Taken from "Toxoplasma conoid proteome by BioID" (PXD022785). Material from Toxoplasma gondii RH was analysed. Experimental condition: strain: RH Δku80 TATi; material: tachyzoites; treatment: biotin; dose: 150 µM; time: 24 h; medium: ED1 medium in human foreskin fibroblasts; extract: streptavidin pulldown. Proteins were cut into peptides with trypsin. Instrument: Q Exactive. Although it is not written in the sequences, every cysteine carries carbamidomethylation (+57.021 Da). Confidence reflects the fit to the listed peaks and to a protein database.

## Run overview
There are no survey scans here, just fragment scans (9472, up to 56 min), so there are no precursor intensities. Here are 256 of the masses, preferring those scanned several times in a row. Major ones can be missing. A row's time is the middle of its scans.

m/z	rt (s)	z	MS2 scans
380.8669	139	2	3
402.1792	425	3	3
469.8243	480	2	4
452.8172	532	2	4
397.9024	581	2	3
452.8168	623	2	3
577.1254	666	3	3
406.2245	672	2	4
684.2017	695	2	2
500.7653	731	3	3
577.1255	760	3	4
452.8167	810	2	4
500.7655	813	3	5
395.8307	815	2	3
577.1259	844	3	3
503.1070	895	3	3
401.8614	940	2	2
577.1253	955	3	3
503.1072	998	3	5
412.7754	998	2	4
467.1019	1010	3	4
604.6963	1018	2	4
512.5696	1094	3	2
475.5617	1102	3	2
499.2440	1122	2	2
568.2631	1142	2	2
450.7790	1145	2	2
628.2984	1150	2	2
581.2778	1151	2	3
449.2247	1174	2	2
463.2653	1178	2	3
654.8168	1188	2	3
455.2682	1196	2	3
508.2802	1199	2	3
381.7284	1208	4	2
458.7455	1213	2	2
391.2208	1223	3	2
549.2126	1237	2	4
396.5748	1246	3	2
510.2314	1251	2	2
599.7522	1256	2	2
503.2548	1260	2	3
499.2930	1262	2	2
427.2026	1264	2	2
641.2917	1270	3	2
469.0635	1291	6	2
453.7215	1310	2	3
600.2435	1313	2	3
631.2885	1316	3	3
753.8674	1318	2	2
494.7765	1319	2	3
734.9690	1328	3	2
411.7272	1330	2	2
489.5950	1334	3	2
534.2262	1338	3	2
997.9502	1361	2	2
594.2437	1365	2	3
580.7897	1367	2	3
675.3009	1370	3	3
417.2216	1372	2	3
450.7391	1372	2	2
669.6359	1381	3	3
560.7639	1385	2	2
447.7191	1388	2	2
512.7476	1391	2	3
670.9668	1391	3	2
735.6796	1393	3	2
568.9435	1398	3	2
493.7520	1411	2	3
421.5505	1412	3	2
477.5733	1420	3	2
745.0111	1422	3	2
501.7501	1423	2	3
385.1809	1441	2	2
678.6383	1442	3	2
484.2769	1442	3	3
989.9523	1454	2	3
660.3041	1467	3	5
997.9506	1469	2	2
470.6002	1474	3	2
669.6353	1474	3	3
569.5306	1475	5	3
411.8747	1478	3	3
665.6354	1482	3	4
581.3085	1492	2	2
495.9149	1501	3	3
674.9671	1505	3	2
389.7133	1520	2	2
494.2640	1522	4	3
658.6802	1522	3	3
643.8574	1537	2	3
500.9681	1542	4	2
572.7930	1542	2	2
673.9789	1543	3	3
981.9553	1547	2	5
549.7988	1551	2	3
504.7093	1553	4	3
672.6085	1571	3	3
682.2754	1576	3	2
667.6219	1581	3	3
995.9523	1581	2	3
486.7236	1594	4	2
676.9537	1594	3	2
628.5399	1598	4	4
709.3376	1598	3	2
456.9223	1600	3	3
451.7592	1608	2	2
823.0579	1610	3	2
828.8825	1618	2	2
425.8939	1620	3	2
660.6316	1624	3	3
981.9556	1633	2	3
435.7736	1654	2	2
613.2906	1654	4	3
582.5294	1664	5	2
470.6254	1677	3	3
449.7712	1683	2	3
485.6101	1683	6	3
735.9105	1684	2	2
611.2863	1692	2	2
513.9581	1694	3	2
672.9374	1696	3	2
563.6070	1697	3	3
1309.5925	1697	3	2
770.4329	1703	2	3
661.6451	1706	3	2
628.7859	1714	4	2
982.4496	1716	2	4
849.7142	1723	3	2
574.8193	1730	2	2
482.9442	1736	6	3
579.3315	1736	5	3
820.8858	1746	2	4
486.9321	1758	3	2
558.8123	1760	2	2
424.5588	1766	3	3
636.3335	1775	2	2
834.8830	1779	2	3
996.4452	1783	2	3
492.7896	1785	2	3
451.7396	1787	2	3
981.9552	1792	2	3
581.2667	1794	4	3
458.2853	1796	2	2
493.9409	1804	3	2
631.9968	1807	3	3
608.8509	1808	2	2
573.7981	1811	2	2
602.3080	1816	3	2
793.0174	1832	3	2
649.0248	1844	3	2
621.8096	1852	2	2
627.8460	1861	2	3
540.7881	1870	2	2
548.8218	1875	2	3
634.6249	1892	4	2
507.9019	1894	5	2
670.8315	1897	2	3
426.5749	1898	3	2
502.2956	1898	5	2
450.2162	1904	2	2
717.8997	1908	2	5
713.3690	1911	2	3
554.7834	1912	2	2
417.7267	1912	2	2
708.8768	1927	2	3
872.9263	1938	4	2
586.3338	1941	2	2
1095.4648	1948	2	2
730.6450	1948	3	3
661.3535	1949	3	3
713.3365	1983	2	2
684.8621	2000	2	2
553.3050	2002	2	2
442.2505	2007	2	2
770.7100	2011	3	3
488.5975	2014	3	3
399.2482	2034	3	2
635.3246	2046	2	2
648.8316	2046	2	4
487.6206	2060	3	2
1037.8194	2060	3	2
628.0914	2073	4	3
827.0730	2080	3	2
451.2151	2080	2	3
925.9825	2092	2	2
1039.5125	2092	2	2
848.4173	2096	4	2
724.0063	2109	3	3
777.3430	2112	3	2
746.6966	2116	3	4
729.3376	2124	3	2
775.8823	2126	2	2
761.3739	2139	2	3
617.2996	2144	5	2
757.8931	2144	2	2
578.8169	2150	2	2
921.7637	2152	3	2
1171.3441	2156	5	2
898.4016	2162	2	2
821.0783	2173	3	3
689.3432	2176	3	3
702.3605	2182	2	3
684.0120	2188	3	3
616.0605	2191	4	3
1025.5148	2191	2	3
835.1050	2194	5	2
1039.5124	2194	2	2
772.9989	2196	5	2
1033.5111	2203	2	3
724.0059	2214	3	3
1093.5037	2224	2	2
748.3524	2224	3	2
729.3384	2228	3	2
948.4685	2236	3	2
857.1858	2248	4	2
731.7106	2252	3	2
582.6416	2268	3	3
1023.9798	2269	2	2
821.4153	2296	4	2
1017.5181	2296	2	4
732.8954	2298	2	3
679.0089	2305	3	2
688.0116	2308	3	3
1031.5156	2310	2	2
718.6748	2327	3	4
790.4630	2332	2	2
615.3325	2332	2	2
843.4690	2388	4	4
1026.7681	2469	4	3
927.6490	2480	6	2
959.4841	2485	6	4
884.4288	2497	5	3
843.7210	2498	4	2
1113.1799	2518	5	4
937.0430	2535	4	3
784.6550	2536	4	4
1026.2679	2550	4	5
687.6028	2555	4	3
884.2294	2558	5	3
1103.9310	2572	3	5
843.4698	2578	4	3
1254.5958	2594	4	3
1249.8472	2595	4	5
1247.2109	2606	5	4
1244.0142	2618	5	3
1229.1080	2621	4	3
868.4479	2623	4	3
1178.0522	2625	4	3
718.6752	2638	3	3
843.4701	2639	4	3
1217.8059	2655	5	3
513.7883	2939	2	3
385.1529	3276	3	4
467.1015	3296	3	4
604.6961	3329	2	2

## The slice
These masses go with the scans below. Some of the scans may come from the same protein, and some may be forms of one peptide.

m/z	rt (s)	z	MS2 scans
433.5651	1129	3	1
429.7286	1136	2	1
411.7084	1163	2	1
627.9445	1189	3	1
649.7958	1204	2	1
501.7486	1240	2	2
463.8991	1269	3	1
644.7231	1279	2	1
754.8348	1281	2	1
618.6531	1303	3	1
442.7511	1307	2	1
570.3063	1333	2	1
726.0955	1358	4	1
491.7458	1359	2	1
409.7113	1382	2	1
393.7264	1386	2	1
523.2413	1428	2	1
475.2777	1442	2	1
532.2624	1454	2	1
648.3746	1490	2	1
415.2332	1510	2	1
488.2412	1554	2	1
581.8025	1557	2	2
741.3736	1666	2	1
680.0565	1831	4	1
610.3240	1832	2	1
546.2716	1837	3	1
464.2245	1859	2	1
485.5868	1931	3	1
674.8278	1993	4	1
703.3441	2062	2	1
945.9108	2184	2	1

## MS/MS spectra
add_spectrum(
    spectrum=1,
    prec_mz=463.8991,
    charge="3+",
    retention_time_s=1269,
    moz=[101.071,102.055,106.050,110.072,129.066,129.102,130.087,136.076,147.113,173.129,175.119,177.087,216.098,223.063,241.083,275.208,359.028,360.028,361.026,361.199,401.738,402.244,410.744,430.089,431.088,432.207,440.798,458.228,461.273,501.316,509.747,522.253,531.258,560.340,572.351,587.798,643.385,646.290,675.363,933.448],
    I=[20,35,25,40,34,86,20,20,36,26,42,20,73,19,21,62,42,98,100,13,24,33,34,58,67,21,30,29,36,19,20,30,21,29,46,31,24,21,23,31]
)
Best candidate: TNLQEEDVADKK (near certain)
Source protein: RNA-splicing ligase RtcB homolog (BN1205_040730, A0A0F7UU90)
Fragment ions: y1+ = 147.113 | y2+ = 275.208 | y4+ = 461.273 | y5+ = 560.340 | y6+ = 675.363 | y8+ = 933.448 | y9++ = 531.258 | y10++ = 587.798 | b2+ = 216.098 | y1-H2O+ = 129.102 | y1-NH3+ = 130.087 | y9-H2O++ = 522.253 | precursor-NH3+++ = 458.228 | Imm-Q = 101.071 | Imm-E = 102.055

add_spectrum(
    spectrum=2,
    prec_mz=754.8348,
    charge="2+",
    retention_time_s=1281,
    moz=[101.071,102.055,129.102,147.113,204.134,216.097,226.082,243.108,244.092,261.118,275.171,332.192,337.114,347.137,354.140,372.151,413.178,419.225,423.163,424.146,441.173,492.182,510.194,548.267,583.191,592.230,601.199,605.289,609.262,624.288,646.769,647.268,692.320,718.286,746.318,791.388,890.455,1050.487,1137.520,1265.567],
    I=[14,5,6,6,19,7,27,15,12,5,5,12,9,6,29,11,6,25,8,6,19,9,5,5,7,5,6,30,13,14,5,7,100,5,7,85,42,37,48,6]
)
Best candidate: ENQSCVVSGESGAGK (near certain)
Source protein: Myosin H (BN1205_103120, B9PP83)
Fragment ions: y1+ = 147.113 | y2+ = 204.134 | y3+ = 275.171 | y4+ = 332.192 | y5+ = 419.225 | y6+ = 548.267 | y7+ = 605.289 | y8+ = 692.320 | y9+ = 791.388 | y10+ = 890.455 | y11+ = 1050.487 | y12+ = 1137.520 | y13+ = 1265.567 | b2+ = 244.092 | b3+ = 372.151 | b6+ = 718.286 | y1-H2O+ = 129.102 | y13-H2O++ = 624.288 | b2-H2O+ = 226.082 | b3-H2O+ = 354.140 | b4-H2O+ = 441.173 | b5-H2O+ = 601.199 | a1+ = 102.055 | a2+ = 216.097 | precursor-NH3++ = 746.318 | internal NQ = 243.108 | internal SCV = 347.137 | Imm-Q = 101.071

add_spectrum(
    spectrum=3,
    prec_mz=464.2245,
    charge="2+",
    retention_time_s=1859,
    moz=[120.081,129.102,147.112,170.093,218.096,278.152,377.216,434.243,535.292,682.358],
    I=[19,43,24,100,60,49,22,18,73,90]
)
Best candidate: NMFTGVMK (near certain)
Source protein: 60S ribosomal protein L9, putative (BN1205_032480, B9PT01)
Fragment ions: y1+ = 147.112 | y2+ = 278.152 | y3+ = 377.216 | y4+ = 434.243 | y5+ = 535.292 | y6+ = 682.358 | y1-H2O+ = 129.102 | a2+ = 218.096 | Imm-F = 120.081

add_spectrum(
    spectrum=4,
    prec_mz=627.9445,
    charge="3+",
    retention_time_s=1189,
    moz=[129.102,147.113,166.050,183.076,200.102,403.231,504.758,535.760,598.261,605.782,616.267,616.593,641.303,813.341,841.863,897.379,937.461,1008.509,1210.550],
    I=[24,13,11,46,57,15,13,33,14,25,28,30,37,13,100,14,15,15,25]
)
Best candidate: AQGNDDASDAGGEYKGGAAK (very likely)
Source protein: N-acetylgalactosaminide beta-1,3-galactosyltransferase (BN1205_091825, A0A125YWA4)
Fragment ions: y1+ = 147.113 | y5+ = 403.231 | y10+ = 937.461 | y11+ = 1008.509 | y11++ = 504.758 | y13+ = 1210.550 | y13++ = 605.782 | y14++ = 641.303 | y17++ = 813.341 | y18++ = 841.863 | b2+ = 200.102 | y1-H2O+ = 129.102 | y19-NH3++ = 897.379 | b2-NH3+ = 183.076

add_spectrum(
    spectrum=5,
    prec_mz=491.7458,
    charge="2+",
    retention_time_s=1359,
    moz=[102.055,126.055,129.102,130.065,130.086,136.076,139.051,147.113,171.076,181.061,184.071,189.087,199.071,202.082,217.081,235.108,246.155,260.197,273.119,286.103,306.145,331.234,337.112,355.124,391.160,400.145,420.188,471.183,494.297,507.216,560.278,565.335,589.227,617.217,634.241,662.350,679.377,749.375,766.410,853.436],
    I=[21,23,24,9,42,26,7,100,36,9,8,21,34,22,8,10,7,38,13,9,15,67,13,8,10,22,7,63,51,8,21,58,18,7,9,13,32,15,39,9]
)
Best candidate: ESSNAYAIK (near certain)
Source protein: 40S ribosomal protein S5, putative (BN1205_102420, B9PPE8)
Fragment ions: y1+ = 147.113 | y2+ = 260.197 | y3+ = 331.234 | y4+ = 494.297 | y5+ = 565.335 | y6+ = 679.377 | y7+ = 766.410 | y8+ = 853.436 | b2+ = 217.081 | y1-H2O+ = 129.102 | y1-NH3+ = 130.086 | y6-NH3+ = 662.350 | y7-NH3+ = 749.375 | b2-H2O+ = 199.071 | b3-H2O+ = 286.103 | b4-H2O+ = 400.145 | b5-H2O+ = 471.183 | b6-H2O+ = 634.241 | a1+ = 102.055 | a2+ = 189.087 | internal SN-H2O = 184.071 | internal SN = 202.082 | internal AY = 235.108 | internal SNA = 273.119 | internal AYA = 306.145 | internal NAYA = 420.188 | Imm-Y = 136.076

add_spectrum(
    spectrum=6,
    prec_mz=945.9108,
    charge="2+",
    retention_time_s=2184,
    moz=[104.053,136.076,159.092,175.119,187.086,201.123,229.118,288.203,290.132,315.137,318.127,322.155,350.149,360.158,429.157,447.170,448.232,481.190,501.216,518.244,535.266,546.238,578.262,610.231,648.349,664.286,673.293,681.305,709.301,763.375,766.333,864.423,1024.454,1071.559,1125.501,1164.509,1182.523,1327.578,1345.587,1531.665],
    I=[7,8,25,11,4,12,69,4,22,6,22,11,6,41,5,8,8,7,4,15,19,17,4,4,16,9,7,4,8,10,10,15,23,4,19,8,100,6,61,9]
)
Best candidate: VEMWYGTCTDLSCIR (near certain)
Source protein: 60S ribosomal protein L9, putative (BN1205_032480, B9PT01)
Fragment ions: y1+ = 175.119 | y2+ = 288.203 | y3+ = 448.232 | y4+ = 535.266 | y5+ = 648.349 | y6+ = 763.375 | y7+ = 864.423 | y8+ = 1024.454 | y9+ = 1125.501 | y10+ = 1182.523 | y11+ = 1345.587 | y11++ = 673.293 | y12+ = 1531.665 | b2+ = 229.118 | b3+ = 360.158 | b4+ = 546.238 | b5+ = 709.301 | y4-NH3+ = 518.244 | y10-H2O+ = 1164.509 | y11-H2O+ = 1327.578 | y11-H2O++ = 664.286 | a2+ = 201.123 | a5+ = 681.305 | internal MW-CO = 290.132 | internal MW = 318.127 | internal WY-CO = 322.155 | internal WY = 350.149 | internal EMW-H2O = 429.157 | internal EMW = 447.170 | internal MWY = 481.190 | internal EMWY = 610.231 | Imm-M = 104.053 | Imm-Y = 136.076 | Imm-W = 159.092

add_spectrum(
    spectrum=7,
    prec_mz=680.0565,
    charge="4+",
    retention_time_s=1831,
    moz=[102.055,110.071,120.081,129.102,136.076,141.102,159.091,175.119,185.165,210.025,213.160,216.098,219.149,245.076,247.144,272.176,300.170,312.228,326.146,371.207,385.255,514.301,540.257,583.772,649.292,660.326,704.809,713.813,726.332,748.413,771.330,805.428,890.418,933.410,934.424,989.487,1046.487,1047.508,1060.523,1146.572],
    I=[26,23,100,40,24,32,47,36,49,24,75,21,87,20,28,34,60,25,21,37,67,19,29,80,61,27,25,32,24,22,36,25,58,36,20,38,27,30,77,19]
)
Best candidate: VFSTHLTFNEDEMSCNGPHEPIR (near certain)
Source protein: Rhoptry neck protein RON5 (TGRH88_050950, A0A7J6JVV9)
Fragment ions: y1+ = 175.119 | y3+ = 385.255 | y4+ = 514.301 | y6+ = 748.413 | y7+ = 805.428 | y9++ = 540.257 | y10++ = 583.772 | y11++ = 649.292 | y12++ = 713.813 | y13++ = 771.330 | b2+ = 247.144 | y12-H2O++ = 704.809 | a2+ = 219.149 | internal ED = 245.076 | internal STH = 326.146 | Imm-E = 102.055 | Imm-H = 110.071 | Imm-F = 120.081
Probable co-eluting peptide: LWAVTENNEVGK, 2+, precursor 680.35. Ions: b2+ = 300.170 | b3+ = 371.207 | y6+ = 660.326 | y8+ = 890.418 | y9+ = 989.487 | y10+ = 1060.523

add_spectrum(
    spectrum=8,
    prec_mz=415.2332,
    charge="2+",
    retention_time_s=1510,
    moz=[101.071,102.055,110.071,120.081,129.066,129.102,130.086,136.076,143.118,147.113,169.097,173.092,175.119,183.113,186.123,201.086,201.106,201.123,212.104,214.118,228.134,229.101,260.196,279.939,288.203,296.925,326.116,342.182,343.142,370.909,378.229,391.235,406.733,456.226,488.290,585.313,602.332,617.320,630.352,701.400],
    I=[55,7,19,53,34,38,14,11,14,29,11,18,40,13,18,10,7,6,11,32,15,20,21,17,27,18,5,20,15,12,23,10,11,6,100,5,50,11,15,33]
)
Best candidate: GAVNPMLK (near certain)
Source protein: Myosin H (BN1205_103120, B9PP83)
Fragment ions: y1+ = 147.113 | y2+ = 260.196 | y3+ = 391.235 | y4+ = 488.290 | y5+ = 602.332 | y6+ = 701.400 | b2+ = 129.066 | b3+ = 228.134 | y1-H2O+ = 129.102 | y1-NH3+ = 130.086 | a2+ = 101.071 | internal VN-CO = 186.123 | internal PM-CO = 201.106 | internal NP = 212.104 | internal VN = 214.118 | internal PM = 229.101 | internal PML = 342.182 | internal NPM = 343.142 | internal NPML = 456.226

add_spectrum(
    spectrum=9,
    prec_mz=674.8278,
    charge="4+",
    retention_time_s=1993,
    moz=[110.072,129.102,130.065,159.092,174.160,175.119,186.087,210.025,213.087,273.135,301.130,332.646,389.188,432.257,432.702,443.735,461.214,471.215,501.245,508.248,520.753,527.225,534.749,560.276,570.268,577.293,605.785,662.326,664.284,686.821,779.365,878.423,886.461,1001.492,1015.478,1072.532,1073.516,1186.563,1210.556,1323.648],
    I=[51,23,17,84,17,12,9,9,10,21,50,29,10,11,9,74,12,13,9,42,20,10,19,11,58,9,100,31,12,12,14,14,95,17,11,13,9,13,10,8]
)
Best candidate: HYPEHLSGFAAIWNADPDLEKER at M+1 (very likely)
Fragment ions: y1+ = 175.119 | y3+ = 432.257 | y7+ = 886.461 | y7++ = 443.735 | y8+ = 1001.492 | y8++ = 501.245 | y9+ = 1072.532 | y10+ = 1186.563 | y11++ = 686.821 | b2+ = 301.130 | b4+ = 527.225 | b5+ = 664.284 | b5++ = 332.646 | b6++ = 389.188 | b7++ = 432.702 | b8++ = 461.214 | b9++ = 534.749 | b10++ = 570.268 | b11+ = 1210.556 | b11++ = 605.785 | b12+ = 1323.648 | b12++ = 662.326 | a2+ = 273.135 | internal NA = 186.087 | internal DP = 213.087 | Imm-H = 110.072 | Imm-W = 159.092

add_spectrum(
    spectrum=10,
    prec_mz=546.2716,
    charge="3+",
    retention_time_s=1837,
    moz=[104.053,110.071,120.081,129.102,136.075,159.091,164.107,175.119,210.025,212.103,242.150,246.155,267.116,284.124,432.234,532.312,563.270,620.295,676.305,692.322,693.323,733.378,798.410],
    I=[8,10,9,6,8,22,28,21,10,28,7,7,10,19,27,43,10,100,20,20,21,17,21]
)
Best candidate: QQHIADPNLGMWAR (near certain)
Source protein: Rhoptry neck protein RON5 (TGRH88_050950, A0A7J6JVV9)
Fragment ions: y1+ = 175.119 | y2+ = 246.155 | y3+ = 432.234 | y4+ = 563.270 | y5+ = 620.295 | y6+ = 733.378 | b6+ = 693.323 | b6-NH3+ = 676.305 | internal PN = 212.103 | internal ADP = 284.124 | Imm-M = 104.053 | Imm-H = 110.071 | Imm-W = 159.091

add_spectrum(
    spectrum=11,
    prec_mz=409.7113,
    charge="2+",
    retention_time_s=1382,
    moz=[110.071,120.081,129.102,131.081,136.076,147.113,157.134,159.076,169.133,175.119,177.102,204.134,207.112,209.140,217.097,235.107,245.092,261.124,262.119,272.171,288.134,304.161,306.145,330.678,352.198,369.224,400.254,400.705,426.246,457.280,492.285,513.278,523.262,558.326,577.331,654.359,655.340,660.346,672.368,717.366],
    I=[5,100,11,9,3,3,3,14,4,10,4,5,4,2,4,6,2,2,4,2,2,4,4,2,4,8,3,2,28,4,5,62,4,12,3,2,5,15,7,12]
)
Best candidate: TGFSGPPR (near certain)
Source protein: Uncharacterized protein (BN1205_049580, B9QNY7)
Fragment ions: y1+ = 175.119 | y2+ = 272.171 | y3+ = 369.224 | y4+ = 426.246 | y5+ = 513.278 | y6+ = 660.346 | y6++ = 330.678 | y7+ = 717.366 | b2+ = 159.076 | b3+ = 306.145 | y3-NH3+ = 352.198 | b3-H2O+ = 288.134 | a2+ = 131.081 | precursor-H2O++ = 400.705 | internal FS-CO = 207.112 | internal FS-H2O = 217.097 | internal FS = 235.107 | Imm-F = 120.081

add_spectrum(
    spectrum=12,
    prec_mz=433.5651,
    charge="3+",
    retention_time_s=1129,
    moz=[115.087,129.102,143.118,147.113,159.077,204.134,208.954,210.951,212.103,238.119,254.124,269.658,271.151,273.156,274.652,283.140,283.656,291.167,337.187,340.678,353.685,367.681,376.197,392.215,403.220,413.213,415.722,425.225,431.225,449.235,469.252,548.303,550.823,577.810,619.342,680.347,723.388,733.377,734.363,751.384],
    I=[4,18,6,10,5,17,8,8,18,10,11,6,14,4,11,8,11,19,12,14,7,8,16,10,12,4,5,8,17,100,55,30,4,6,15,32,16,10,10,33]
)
Best candidate: NRPTPNAVGTSGK (near certain)
Source protein: Uncharacterized protein (BN1205_049580, B9QNY7)
Fragment ions: y1+ = 147.113 | y2+ = 204.134 | y3+ = 291.167 | y4+ = 392.215 | y5+ = 449.235 | y6+ = 548.303 | y6++ = 274.652 | y7+ = 619.342 | y8+ = 733.377 | y9++ = 415.722 | b2+ = 271.151 | b4+ = 469.252 | b5++ = 283.656 | b6+ = 680.347 | b6++ = 340.678 | b7+ = 751.384 | b7++ = 376.197 | y1-H2O+ = 129.102 | y3-H2O+ = 273.156 | y5-H2O+ = 431.225 | b2-NH3+ = 254.124 | b7-NH3+ = 734.363 | b7-NH3++ = 367.681 | a7+ = 723.388 | internal GT = 159.077 | internal PN = 212.103 | internal PNA = 283.140

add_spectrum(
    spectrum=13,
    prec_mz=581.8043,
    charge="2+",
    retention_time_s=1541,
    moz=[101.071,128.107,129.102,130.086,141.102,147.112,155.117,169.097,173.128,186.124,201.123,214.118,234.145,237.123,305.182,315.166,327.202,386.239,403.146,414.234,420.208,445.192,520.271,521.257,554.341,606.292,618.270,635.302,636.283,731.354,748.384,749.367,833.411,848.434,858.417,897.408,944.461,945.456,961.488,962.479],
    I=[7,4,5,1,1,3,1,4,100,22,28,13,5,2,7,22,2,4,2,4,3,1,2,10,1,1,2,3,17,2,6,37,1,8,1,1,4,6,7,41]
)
Best candidate: no reliable match
A peptide near this m/z would explain some peaks: TVNVIDTNASK, 2+, precursor 581.31. Ions: y1+ = 147.112 | b2+ = 201.123 | y2+ = 234.145 | y3+ = 305.182 | b3+ = 315.166 | b4+ = 414.234 | y5+ = 520.271 | y6+ = 635.302 | y7+ = 748.384

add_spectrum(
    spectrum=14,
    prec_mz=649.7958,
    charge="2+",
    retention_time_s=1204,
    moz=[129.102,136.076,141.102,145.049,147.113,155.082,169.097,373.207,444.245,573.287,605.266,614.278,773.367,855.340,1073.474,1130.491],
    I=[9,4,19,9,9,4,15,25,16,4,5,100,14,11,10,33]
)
Best candidate: APGGGGEAEEAPEK (near certain)
Source protein: Eukaryotic translation initiation factor 4E,putative (BN1205_100160, B6K9H1)
Fragment ions: y1+ = 147.113 | y3+ = 373.207 | y4+ = 444.245 | y5+ = 573.287 | y7+ = 773.367 | y11+ = 1073.474 | y12+ = 1130.491 | y13++ = 614.278 | b2+ = 169.097 | b10+ = 855.340 | y1-H2O+ = 129.102 | a2+ = 141.102 | internal PG = 155.082

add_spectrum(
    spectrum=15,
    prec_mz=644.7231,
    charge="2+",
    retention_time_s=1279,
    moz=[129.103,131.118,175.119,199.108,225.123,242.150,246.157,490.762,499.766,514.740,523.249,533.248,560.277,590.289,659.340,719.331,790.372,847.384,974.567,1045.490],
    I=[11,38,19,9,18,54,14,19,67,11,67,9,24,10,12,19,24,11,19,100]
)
Best candidate: unknown

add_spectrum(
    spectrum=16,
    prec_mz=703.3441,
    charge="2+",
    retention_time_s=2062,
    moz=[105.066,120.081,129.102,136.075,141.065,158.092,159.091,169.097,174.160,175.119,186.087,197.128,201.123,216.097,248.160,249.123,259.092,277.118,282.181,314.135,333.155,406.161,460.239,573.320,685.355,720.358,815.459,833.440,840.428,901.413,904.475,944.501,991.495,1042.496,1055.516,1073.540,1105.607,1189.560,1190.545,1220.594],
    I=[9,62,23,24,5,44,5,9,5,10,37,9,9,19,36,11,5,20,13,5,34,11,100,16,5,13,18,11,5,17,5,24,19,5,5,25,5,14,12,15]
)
Best candidate: NAFEEIEIPDTK (near certain)
Source protein: Myosin H (BN1205_103120, B9PP83)
Fragment ions: y2+ = 248.160 | y4+ = 460.239 | y5+ = 573.320 | y7+ = 815.459 | y8+ = 944.501 | y9+ = 1073.540 | y10+ = 1220.594 | b2+ = 186.087 | b3+ = 333.155 | y1-H2O+ = 129.102 | y9-H2O+ = 1055.516 | a2+ = 158.092 | internal FE-CO = 249.123 | internal EE = 259.092 | internal FE = 277.118 | internal PDT = 314.135 | internal FEE = 406.161 | Imm-F = 120.081

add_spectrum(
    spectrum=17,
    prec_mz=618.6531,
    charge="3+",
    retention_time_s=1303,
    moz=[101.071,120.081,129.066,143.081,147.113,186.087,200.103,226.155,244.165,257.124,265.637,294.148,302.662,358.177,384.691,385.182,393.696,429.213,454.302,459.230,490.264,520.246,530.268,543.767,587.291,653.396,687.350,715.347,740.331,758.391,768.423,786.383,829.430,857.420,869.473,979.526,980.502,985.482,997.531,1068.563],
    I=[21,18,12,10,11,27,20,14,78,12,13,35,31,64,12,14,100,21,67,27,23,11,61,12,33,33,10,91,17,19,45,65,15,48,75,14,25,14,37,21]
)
Best candidate: RGSSAAGQAAQTDAQPLPK (near certain)
Source protein: Rhoptry neck protein RON5 (TGRH88_050950, A0A7J6JVV9)
Fragment ions: y1+ = 147.113 | y2+ = 244.165 | y4+ = 454.302 | y6+ = 653.396 | y7+ = 768.423 | y8+ = 869.473 | y9+ = 997.531 | y10+ = 1068.563 | b5+ = 459.230 | b6+ = 530.268 | b6++ = 265.637 | b7+ = 587.291 | b7++ = 294.148 | b8+ = 715.347 | b8++ = 358.177 | b9+ = 786.383 | b9++ = 393.696 | b10+ = 857.420 | b10++ = 429.213 | b11+ = 985.482 | b12++ = 543.767 | y2-H2O+ = 226.155 | y9-H2O+ = 979.526 | y9-NH3+ = 980.502 | y9-H2O++ = 490.264 | b4-NH3++ = 186.087 | b6-NH3++ = 257.124 | b9-H2O++ = 384.691 | b9-NH3++ = 385.182 | a8+ = 687.350 | a9+ = 758.391 | a10+ = 829.430 | internal AG = 129.066 | internal AA = 143.081 | internal QA = 200.103 | Imm-Q = 101.071

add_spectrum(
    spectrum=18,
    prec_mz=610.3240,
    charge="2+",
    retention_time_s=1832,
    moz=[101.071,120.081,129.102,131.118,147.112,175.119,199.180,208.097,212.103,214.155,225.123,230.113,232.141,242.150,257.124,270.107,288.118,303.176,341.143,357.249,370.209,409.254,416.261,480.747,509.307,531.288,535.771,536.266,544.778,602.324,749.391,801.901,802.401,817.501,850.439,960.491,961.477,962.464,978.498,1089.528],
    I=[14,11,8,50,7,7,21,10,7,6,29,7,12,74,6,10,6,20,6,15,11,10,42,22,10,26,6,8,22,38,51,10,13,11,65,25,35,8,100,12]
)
Best candidate: LQQTFADIAGR (near certain)
Source protein: Stripes inner membrane complex protein (BN1205_109010, A0A0F7V334)
Fragment ions: y1+ = 175.119 | y2+ = 232.141 | y3+ = 303.176 | y4+ = 416.261 | y5+ = 531.288 | y6+ = 602.324 | y7+ = 749.391 | y8+ = 850.439 | y9+ = 978.498 | b2+ = 242.150 | b3+ = 370.209 | y9-H2O+ = 960.491 | y9-NH3+ = 961.477 | y9-H2O++ = 480.747 | y10-NH3+ = 1089.528 | y10-H2O++ = 544.778 | b2-NH3+ = 225.123 | a2+ = 214.155 | internal QT-H2O = 212.103 | internal QT = 230.113 | internal QQ = 257.124 | Imm-Q = 101.071 | Imm-F = 120.081

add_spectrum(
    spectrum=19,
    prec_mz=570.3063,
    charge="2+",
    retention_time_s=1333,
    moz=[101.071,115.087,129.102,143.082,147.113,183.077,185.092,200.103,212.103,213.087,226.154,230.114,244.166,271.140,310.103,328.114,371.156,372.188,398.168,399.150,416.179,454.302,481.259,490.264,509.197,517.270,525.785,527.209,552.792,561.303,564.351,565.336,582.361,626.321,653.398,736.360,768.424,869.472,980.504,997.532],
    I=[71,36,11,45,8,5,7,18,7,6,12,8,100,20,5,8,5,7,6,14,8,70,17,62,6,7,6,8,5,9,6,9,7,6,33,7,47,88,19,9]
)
Relative to scan 17, this peptide measures about 714.34 Da lighter. The peaks in common include scan 17's y1+, y2+, y4+, y6+, y7+, y8+ and y9+. Shifted by that mass: that scan's b10+ to 143.082 (b2+ here), b11+ to 271.140 (b3+ here).
Best candidate: AAQTDAQPLPK (near certain)
Source protein: Rhoptry neck protein RON5 (TGRH88_050950, A0A7J6JVV9)
Fragment ions: y1+ = 147.113 | y2+ = 244.166 | y4+ = 454.302 | y5+ = 582.361 | y6+ = 653.398 | y7+ = 768.424 | y8+ = 869.472 | y9+ = 997.532 | b2+ = 143.082 | b3+ = 271.140 | b4+ = 372.188 | y1-H2O+ = 129.102 | y2-H2O+ = 226.154 | y5-NH3+ = 565.336 | y9-NH3+ = 980.504 | y9-H2O++ = 490.264 | y10-H2O++ = 525.785 | a2+ = 115.087 | precursor-H2O++ = 561.303 | internal AQ = 200.103 | internal QT-H2O = 212.103 | internal QT = 230.114 | internal AQTD = 416.179 | Imm-Q = 101.071

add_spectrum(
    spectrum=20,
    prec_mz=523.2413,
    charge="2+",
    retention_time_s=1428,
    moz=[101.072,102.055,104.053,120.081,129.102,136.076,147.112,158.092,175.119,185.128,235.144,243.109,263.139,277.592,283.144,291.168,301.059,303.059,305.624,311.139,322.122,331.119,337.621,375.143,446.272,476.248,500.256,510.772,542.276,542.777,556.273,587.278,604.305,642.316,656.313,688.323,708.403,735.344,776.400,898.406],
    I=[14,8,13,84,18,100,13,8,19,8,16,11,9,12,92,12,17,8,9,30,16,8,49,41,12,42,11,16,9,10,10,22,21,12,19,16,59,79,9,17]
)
Best candidate: FYMQGQGSK (near certain)
Source protein: Rhoptry neck protein RON5 (TGRH88_050950, A0A7J6JVV9)
Fragment ions: y1+ = 147.112 | y3+ = 291.168 | y5+ = 476.248 | y6+ = 604.305 | y7+ = 735.344 | y8+ = 898.406 | b2+ = 311.139 | y1-H2O+ = 129.102 | y6-NH3+ = 587.278 | a2+ = 283.144 | internal GQG = 243.109 | Imm-Q = 101.072 | Imm-M = 104.053 | Imm-F = 120.081 | Imm-Y = 136.076

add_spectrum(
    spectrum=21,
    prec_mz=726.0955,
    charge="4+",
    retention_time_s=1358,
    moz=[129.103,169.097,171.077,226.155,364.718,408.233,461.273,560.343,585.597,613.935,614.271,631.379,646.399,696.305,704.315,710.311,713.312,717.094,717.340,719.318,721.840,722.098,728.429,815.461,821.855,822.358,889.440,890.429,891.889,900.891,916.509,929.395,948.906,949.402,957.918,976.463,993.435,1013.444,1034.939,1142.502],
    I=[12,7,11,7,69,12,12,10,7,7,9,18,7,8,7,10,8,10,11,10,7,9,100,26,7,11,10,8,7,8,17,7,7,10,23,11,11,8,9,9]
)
Best candidate: KPEENANTEEKQEDGTGGATSPAVSNLK (very likely)
Source protein: Nuclear factor NF4 (BN1205_043690, B9Q033)
Fragment ions: y4+ = 461.273 | y5+ = 560.343 | y6+ = 631.379 | y7+ = 728.429 | y7++ = 364.718 | y8+ = 815.461 | y8++ = 408.233 | y9+ = 916.509 | b2+ = 226.155 | b9+ = 1013.444 | b10+ = 1142.502 | b14++ = 821.855 | b16++ = 900.891 | b17++ = 929.395 | b18++ = 957.918 | b19++ = 993.435 | b20+++ = 696.305 | y1-H2O+ = 129.103 | b3-H2O++ = 169.097 | b16-H2O++ = 891.889 | b18-H2O++ = 948.906 | b18-NH3++ = 949.402 | b20-H2O++ = 1034.939 | precursor-NH3++++ = 721.840 | b14++ isotope = 822.358

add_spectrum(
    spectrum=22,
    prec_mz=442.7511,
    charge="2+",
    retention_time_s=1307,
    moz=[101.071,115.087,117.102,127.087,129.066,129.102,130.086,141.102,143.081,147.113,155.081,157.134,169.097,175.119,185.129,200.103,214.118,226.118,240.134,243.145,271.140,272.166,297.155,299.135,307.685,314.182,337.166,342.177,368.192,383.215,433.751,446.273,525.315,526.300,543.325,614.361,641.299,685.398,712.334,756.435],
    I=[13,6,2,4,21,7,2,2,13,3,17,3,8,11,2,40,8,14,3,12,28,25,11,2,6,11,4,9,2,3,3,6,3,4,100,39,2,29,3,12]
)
Best candidate: GAAAAPSAIR (near certain)
Source protein: Myosin H (BN1205_103120, B9PP83)
Fragment ions: y1+ = 175.119 | y4+ = 446.273 | y5+ = 543.325 | y5++ = 272.166 | y6+ = 614.361 | y6++ = 307.685 | y7+ = 685.398 | y8+ = 756.435 | b2+ = 129.066 | b3+ = 200.103 | b4+ = 271.140 | b5+ = 342.177 | y5-H2O+ = 525.315 | y5-NH3+ = 526.300 | a2+ = 101.071 | a4+ = 243.145 | a5+ = 314.182 | internal AA-CO = 115.087 | internal AP-CO = 141.102 | internal AA = 143.081 | internal AI-CO = 157.134 | internal AP = 169.097 | internal AI = 185.129 | internal AAA = 214.118 | internal AAP = 240.134

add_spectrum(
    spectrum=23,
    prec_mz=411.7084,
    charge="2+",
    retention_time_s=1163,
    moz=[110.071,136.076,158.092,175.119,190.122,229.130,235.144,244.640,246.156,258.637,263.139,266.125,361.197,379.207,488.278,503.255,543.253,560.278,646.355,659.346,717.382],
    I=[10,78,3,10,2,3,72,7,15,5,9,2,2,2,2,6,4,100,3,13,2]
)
Best candidate: VYGEAQR (likely)
Source protein: protein-serine/threonine phosphatase (TGVEG_228330, V4ZKL1), if the peptide is right
Fragment ions: y1+ = 175.119 | y4+ = 503.255 | y5+ = 560.278 | b2+ = 263.139 | y1-NH3+ = 158.092 | y5-NH3+ = 543.253 | a2+ = 235.144 | Imm-Y = 136.076

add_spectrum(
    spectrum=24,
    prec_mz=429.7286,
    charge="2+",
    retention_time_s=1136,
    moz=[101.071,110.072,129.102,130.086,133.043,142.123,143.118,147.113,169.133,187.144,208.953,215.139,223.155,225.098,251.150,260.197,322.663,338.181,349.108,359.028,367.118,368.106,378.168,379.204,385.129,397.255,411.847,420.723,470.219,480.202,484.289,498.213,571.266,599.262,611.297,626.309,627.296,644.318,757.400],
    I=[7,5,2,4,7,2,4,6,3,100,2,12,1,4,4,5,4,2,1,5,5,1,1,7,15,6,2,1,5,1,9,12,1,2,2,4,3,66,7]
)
Best candidate: TLCSHIK (near certain)
Source protein: 60S ribosomal protein L9, putative (BN1205_032480, B9PT01)
Fragment ions: y1+ = 147.113 | y2+ = 260.197 | y3+ = 397.255 | y4+ = 484.289 | y5+ = 644.318 | y5++ = 322.663 | y6+ = 757.400 | y6++ = 379.204 | b2+ = 215.139 | b5+ = 599.262 | y1-H2O+ = 129.102 | y1-NH3+ = 130.086 | y5-H2O+ = 626.309 | y5-NH3+ = 627.296 | a2+ = 187.144 | a5+ = 571.266 | precursor-H2O++ = 420.723 | internal HI-CO = 223.155 | internal SH = 225.098 | internal HI = 251.150 | internal SHI = 338.181 | internal CSH-H2O = 367.118 | internal CSH = 385.129 | internal LCSH = 498.213 | Imm-H = 110.072 | Imm-C(cam) = 133.043

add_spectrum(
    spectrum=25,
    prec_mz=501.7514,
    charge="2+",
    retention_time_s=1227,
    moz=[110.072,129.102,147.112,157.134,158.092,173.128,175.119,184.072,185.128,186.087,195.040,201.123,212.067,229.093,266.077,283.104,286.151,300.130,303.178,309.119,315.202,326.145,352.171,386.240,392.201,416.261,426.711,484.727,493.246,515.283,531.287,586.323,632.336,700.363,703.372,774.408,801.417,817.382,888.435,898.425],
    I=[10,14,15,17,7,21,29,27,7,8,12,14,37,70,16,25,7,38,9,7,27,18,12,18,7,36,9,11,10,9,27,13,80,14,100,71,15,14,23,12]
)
Best candidate: NNAATDIQR (near certain)
Source protein: Myosin H (BN1205_103120, B9PP83)
Fragment ions: y1+ = 175.119 | y2+ = 303.178 | y3+ = 416.261 | y4+ = 531.287 | y5+ = 632.336 | y6+ = 703.372 | y7+ = 774.408 | b2+ = 229.093 | b3+ = 300.130 | y1-NH3+ = 158.092 | y2-NH3+ = 286.151 | b2-NH3+ = 212.067 | b3-NH3+ = 283.104 | internal NA = 186.087

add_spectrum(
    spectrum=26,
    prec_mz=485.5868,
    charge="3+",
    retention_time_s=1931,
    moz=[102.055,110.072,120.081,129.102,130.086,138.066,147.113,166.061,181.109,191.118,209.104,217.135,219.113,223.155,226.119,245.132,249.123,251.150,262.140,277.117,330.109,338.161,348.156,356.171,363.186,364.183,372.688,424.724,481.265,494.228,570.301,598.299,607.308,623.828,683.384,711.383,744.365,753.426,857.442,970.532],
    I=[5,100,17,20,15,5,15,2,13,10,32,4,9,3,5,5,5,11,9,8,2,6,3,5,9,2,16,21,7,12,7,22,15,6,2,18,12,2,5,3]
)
Best candidate: HAFEIIHLMTDK (near certain)
Source protein: 40S ribosomal protein S5, putative (BN1205_102420, B9PPE8)
Fragment ions: y1+ = 147.113 | y2+ = 262.140 | y3+ = 363.186 | y4+ = 494.228 | y5+ = 607.308 | y6+ = 744.365 | y6++ = 372.688 | y8+ = 970.532 | y10++ = 623.828 | b2+ = 209.104 | b3+ = 356.171 | b5+ = 598.299 | b6+ = 711.383 | b7++ = 424.724 | b8++ = 481.265 | y1-H2O+ = 129.102 | y1-NH3+ = 130.086 | b3-H2O+ = 338.161 | a2+ = 181.109 | a5+ = 570.301 | a6+ = 683.384 | internal AF-CO = 191.118 | internal LM-CO = 217.135 | internal AF = 219.113 | internal IH-CO = 223.155 | internal LM = 245.132 | internal FE-CO = 249.123 | internal IH = 251.150 | internal FE = 277.117 | internal AFE = 348.156 | Imm-E = 102.055 | Imm-H = 110.072 | Imm-F = 120.081

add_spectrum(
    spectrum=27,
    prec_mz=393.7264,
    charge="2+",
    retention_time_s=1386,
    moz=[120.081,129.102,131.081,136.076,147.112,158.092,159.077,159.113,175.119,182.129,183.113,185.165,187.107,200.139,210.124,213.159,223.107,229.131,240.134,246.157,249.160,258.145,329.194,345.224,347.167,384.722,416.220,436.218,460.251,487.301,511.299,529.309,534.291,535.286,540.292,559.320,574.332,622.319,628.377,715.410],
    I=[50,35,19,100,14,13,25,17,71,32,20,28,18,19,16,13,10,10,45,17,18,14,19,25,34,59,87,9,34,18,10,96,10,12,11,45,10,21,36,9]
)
Best candidate: ASVLSGPR (near certain)
Source protein: Nuclear factor NF4 (BN1205_043690, B9Q033)
Fragment ions: y1+ = 175.119 | y3+ = 329.194 | y5+ = 529.309 | y6+ = 628.377 | y7+ = 715.410 | b2+ = 159.077 | b3+ = 258.145 | y1-NH3+ = 158.092 | y5-H2O+ = 511.299 | b3-H2O+ = 240.134 | a2+ = 131.081 | precursor-H2O++ = 384.722 | internal SV-CO = 159.113 | internal VL-CO = 185.165 | internal SV = 187.107 | internal VL = 213.159

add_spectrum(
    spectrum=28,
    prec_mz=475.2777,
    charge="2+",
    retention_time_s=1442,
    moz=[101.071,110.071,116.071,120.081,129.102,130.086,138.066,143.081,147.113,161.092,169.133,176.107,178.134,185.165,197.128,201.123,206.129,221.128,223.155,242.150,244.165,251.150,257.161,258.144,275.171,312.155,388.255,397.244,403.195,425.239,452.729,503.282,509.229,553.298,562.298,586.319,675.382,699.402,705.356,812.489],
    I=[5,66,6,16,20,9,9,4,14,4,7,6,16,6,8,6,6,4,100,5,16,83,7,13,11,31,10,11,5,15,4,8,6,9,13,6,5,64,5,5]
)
Best candidate: HLPVDIQK (near certain)
Source protein: 60S ribosomal protein L9, putative (BN1205_032480, B9PT01)
Fragment ions: y1+ = 147.113 | y2+ = 275.171 | y3+ = 388.255 | y4+ = 503.282 | y6+ = 699.402 | y7+ = 812.489 | b2+ = 251.150 | b5+ = 562.298 | b6+ = 675.382 | y1-H2O+ = 129.102 | y1-NH3+ = 130.086 | y2-H2O+ = 257.161 | y2-NH3+ = 258.144 | a2+ = 223.155 | internal PV-CO = 169.133 | internal PV = 197.128 | internal IQ = 242.150 | internal PVD = 312.155 | internal LPVD = 425.239 | internal PVDIQ = 553.298 | Imm-Q = 101.071 | Imm-H = 110.071

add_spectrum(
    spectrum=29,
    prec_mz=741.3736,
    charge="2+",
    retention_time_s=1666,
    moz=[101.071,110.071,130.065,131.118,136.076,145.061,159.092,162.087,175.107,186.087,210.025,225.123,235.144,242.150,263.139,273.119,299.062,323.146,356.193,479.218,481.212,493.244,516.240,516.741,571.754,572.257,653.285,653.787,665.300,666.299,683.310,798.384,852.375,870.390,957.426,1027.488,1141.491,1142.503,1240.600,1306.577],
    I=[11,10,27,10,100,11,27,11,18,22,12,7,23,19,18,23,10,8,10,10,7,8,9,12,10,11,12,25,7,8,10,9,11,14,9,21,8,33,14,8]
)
Best candidate: LQNVTQAAYSMQK (very likely)
Source protein: Myosin H (BN1205_103120, B9PP83)
Fragment ions: y4+ = 493.244 | y7+ = 798.384 | y9+ = 1027.488 | y11+ = 1240.600 | b2+ = 242.150 | b3+ = 356.193 | b2-NH3+ = 225.123 | Imm-Q = 101.071 | Imm-Y = 136.076

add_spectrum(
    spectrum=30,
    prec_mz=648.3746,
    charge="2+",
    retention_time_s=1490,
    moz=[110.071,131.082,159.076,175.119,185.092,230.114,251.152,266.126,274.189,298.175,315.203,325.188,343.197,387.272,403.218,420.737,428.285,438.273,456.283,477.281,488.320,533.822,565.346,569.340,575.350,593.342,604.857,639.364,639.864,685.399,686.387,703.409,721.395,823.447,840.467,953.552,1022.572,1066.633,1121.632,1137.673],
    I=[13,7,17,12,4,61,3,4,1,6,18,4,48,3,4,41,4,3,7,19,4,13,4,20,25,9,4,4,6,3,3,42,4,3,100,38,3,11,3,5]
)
Best candidate: SAALIHQSTLVR (near certain)
Source protein: 60S ribosomal protein L9, putative (BN1205_032480, B9PT01)
Fragment ions: y1+ = 175.119 | y2+ = 274.189 | y3+ = 387.272 | y4+ = 488.320 | y5+ = 575.350 | y6+ = 703.409 | y7+ = 840.467 | y7++ = 420.737 | y8+ = 953.552 | y8++ = 477.281 | y9+ = 1066.633 | y9++ = 533.822 | y10+ = 1137.673 | y10++ = 569.340 | y11++ = 604.857 | b2+ = 159.076 | b3+ = 230.114 | b4+ = 343.197 | b5+ = 456.283 | b6+ = 593.342 | b7+ = 721.395 | b10+ = 1022.572 | b11+ = 1121.632 | y6-H2O+ = 685.399 | y6-NH3+ = 686.387 | y7-NH3+ = 823.447 | b4-H2O+ = 325.188 | b5-H2O+ = 438.273 | a2+ = 131.082 | a4+ = 315.203 | a5+ = 428.285 | a6+ = 565.346 | precursor-H2O++ = 639.364 | precursor-NH3++ = 639.864 | internal IH = 251.152 | internal HQ = 266.126 | Imm-H = 110.071

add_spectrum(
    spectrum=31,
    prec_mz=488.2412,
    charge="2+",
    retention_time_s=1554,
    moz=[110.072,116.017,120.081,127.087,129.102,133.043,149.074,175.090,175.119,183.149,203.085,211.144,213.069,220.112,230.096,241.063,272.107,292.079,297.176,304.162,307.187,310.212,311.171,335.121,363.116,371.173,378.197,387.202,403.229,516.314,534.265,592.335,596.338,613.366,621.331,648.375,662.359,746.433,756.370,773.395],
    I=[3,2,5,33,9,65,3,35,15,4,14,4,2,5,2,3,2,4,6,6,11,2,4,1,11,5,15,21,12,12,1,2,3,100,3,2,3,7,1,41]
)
Best candidate: AMCPIVER (near certain)
Source protein: 40S ribosomal protein S5, putative (BN1205_102420, B9PPE8)
Fragment ions: y1+ = 175.119 | y2+ = 304.162 | y3+ = 403.229 | y4+ = 516.314 | y5+ = 613.366 | y5++ = 307.187 | y6+ = 773.395 | y6++ = 387.202 | b2+ = 203.085 | b3+ = 363.116 | y5-NH3+ = 596.338 | y6-NH3+ = 756.370 | y6-H2O++ = 378.197 | a2+ = 175.090 | a3+ = 335.121 | internal PI-CO = 183.149 | internal PI = 211.144 | internal MC = 292.079 | internal PIV = 310.212 | internal CPI = 371.173 | Imm-C(cam) = 133.043

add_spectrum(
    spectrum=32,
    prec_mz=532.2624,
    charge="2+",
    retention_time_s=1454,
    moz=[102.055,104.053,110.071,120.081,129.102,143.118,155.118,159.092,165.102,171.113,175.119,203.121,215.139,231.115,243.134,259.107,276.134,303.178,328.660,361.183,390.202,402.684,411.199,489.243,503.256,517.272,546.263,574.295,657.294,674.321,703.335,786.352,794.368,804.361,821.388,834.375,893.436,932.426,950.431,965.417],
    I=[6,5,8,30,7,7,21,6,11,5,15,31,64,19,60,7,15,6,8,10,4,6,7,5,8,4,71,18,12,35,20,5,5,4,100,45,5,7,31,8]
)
Best candidate: IEFQGQGER (near certain)
Source protein: Myosin H (BN1205_103120, B9PP83)
Fragment ions: y1+ = 175.119 | y3+ = 361.183 | y4+ = 489.243 | y5+ = 546.263 | y6+ = 674.321 | y7+ = 821.388 | y7++ = 411.199 | y8+ = 950.431 | b2+ = 243.134 | b3+ = 390.202 | b6+ = 703.335 | y6-NH3+ = 657.294 | y6-H2O++ = 328.660 | y7-NH3+ = 804.361 | y7-NH3++ = 402.684 | y8-H2O+ = 932.426 | a2+ = 215.139 | internal FQ = 276.134 | Imm-E = 102.055 | Imm-F = 120.081

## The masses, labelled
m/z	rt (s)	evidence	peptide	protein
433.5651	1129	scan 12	NRPTPNAVGTSGK	Uncharacterized protein (B9QNY7)
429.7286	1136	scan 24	TLCSHIK	60S ribosomal protein L9, putative (B9PT01)
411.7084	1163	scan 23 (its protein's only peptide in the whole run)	VYGEAQR (uncertain)	protein-serine/threonine phosphatase (V4ZKL1), if the peptide is right (rests on one peptide)
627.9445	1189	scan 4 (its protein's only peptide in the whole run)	AQGNDDASDAGGEYKGGAAK	N-acetylgalactosaminide beta-1,3-galactosyltransferase (A0A125YWA4) (rests on one peptide)
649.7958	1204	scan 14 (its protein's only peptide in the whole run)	APGGGGEAEEAPEK	Eukaryotic translation initiation factor 4E,putative (B6K9H1) (rests on one peptide)
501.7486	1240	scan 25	NNAATDIQR	Myosin H (B9PP83)
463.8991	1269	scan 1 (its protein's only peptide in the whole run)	TNLQEEDVADKK	RNA-splicing ligase RtcB homolog (A0A0F7UU90) (rests on one peptide)
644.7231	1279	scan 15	not assigned	-
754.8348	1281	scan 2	ENQSCVVSGESGAGK	Myosin H (B9PP83)
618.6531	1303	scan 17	RGSSAAGQAAQTDAQPLPK	Rhoptry neck protein RON5 (A0A7J6JVV9)
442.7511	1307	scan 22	GAAAAPSAIR	Myosin H (B9PP83)
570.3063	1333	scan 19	AAQTDAQPLPK	Rhoptry neck protein RON5 (A0A7J6JVV9)
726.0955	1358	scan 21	KPEENANTEEKQEDGTGGATSPAVSNLK	Nuclear factor NF4 (B9Q033)
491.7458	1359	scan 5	ESSNAYAIK	40S ribosomal protein S5, putative (B9PPE8)
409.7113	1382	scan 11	TGFSGPPR	Uncharacterized protein (B9QNY7)
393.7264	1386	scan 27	ASVLSGPR	Nuclear factor NF4 (B9Q033)
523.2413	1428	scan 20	FYMQGQGSK	Rhoptry neck protein RON5 (A0A7J6JVV9)
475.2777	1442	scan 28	HLPVDIQK	60S ribosomal protein L9, putative (B9PT01)
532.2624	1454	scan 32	IEFQGQGER	Myosin H (B9PP83)
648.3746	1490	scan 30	SAALIHQSTLVR	60S ribosomal protein L9, putative (B9PT01)
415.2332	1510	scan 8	GAVNPMLK	Myosin H (B9PP83)
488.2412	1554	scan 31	AMCPIVER	40S ribosomal protein S5, putative (B9PPE8)
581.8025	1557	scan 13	not assigned	-
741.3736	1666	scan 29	LQNVTQAAYSMQK	Myosin H (B9PP83)
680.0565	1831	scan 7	VFSTHLTFNEDEMSCNGPHEPIR	Rhoptry neck protein RON5 (A0A7J6JVV9)
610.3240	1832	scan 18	LQQTFADIAGR	Stripes inner membrane complex protein (A0A0F7V334)
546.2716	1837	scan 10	QQHIADPNLGMWAR	Rhoptry neck protein RON5 (A0A7J6JVV9)
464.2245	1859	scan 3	NMFTGVMK	60S ribosomal protein L9, putative (B9PT01)
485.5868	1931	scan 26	HAFEIIHLMTDK	40S ribosomal protein S5, putative (B9PPE8)
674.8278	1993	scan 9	HYPEHLSGFAAIWNADPDLEKER at M+1	-
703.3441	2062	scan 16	NAFEEIEIPDTK	Myosin H (B9PP83)
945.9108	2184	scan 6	VEMWYGTCTDLSCIR	60S ribosomal protein L9, putative (B9PT01)

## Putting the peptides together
- Scans 2, 8, 16, 22, 25, 29 and 32: 7 peptides of Myosin H (BN1205_103120, B9PP83). These scans cover residues 174-188, 268-276, 611-622, 923-931, 1006-1018, 1239-1246 and 1489-1498 of its 1513 residues.
- Scans 3, 6, 24, 28 and 30: 5 peptides of 60S ribosomal protein L9, putative (BN1205_032480, B9PT01). These scans cover residues 40-47, 56-85 and 156-167 of its 190 residues.
- Scans 5, 26 and 31: 3 peptides of 40S ribosomal protein S5, putative (BN1205_102420, B9PPE8). These scans cover residues 52-59, 83-94 and 171-179 of its 192 residues.
- Scans 7, 10, 17, 19 and 20: 5 peptides of Rhoptry neck protein RON5 (TGRH88_050950, A0A7J6JVV9). These scans cover residues 849-862, 1077-1085, 1299-1317 and 1499-1521 of its 1702 residues.
- Scans 11 and 12: 2 peptides of Uncharacterized protein (BN1205_049580, B9QNY7). These scans cover residues 90-110 of its 403 residues.
- Scans 21 and 27: 2 peptides of Nuclear factor NF4 (BN1205_043690, B9Q033). These scans cover residues 45-72 and 213-220 of its 497 residues.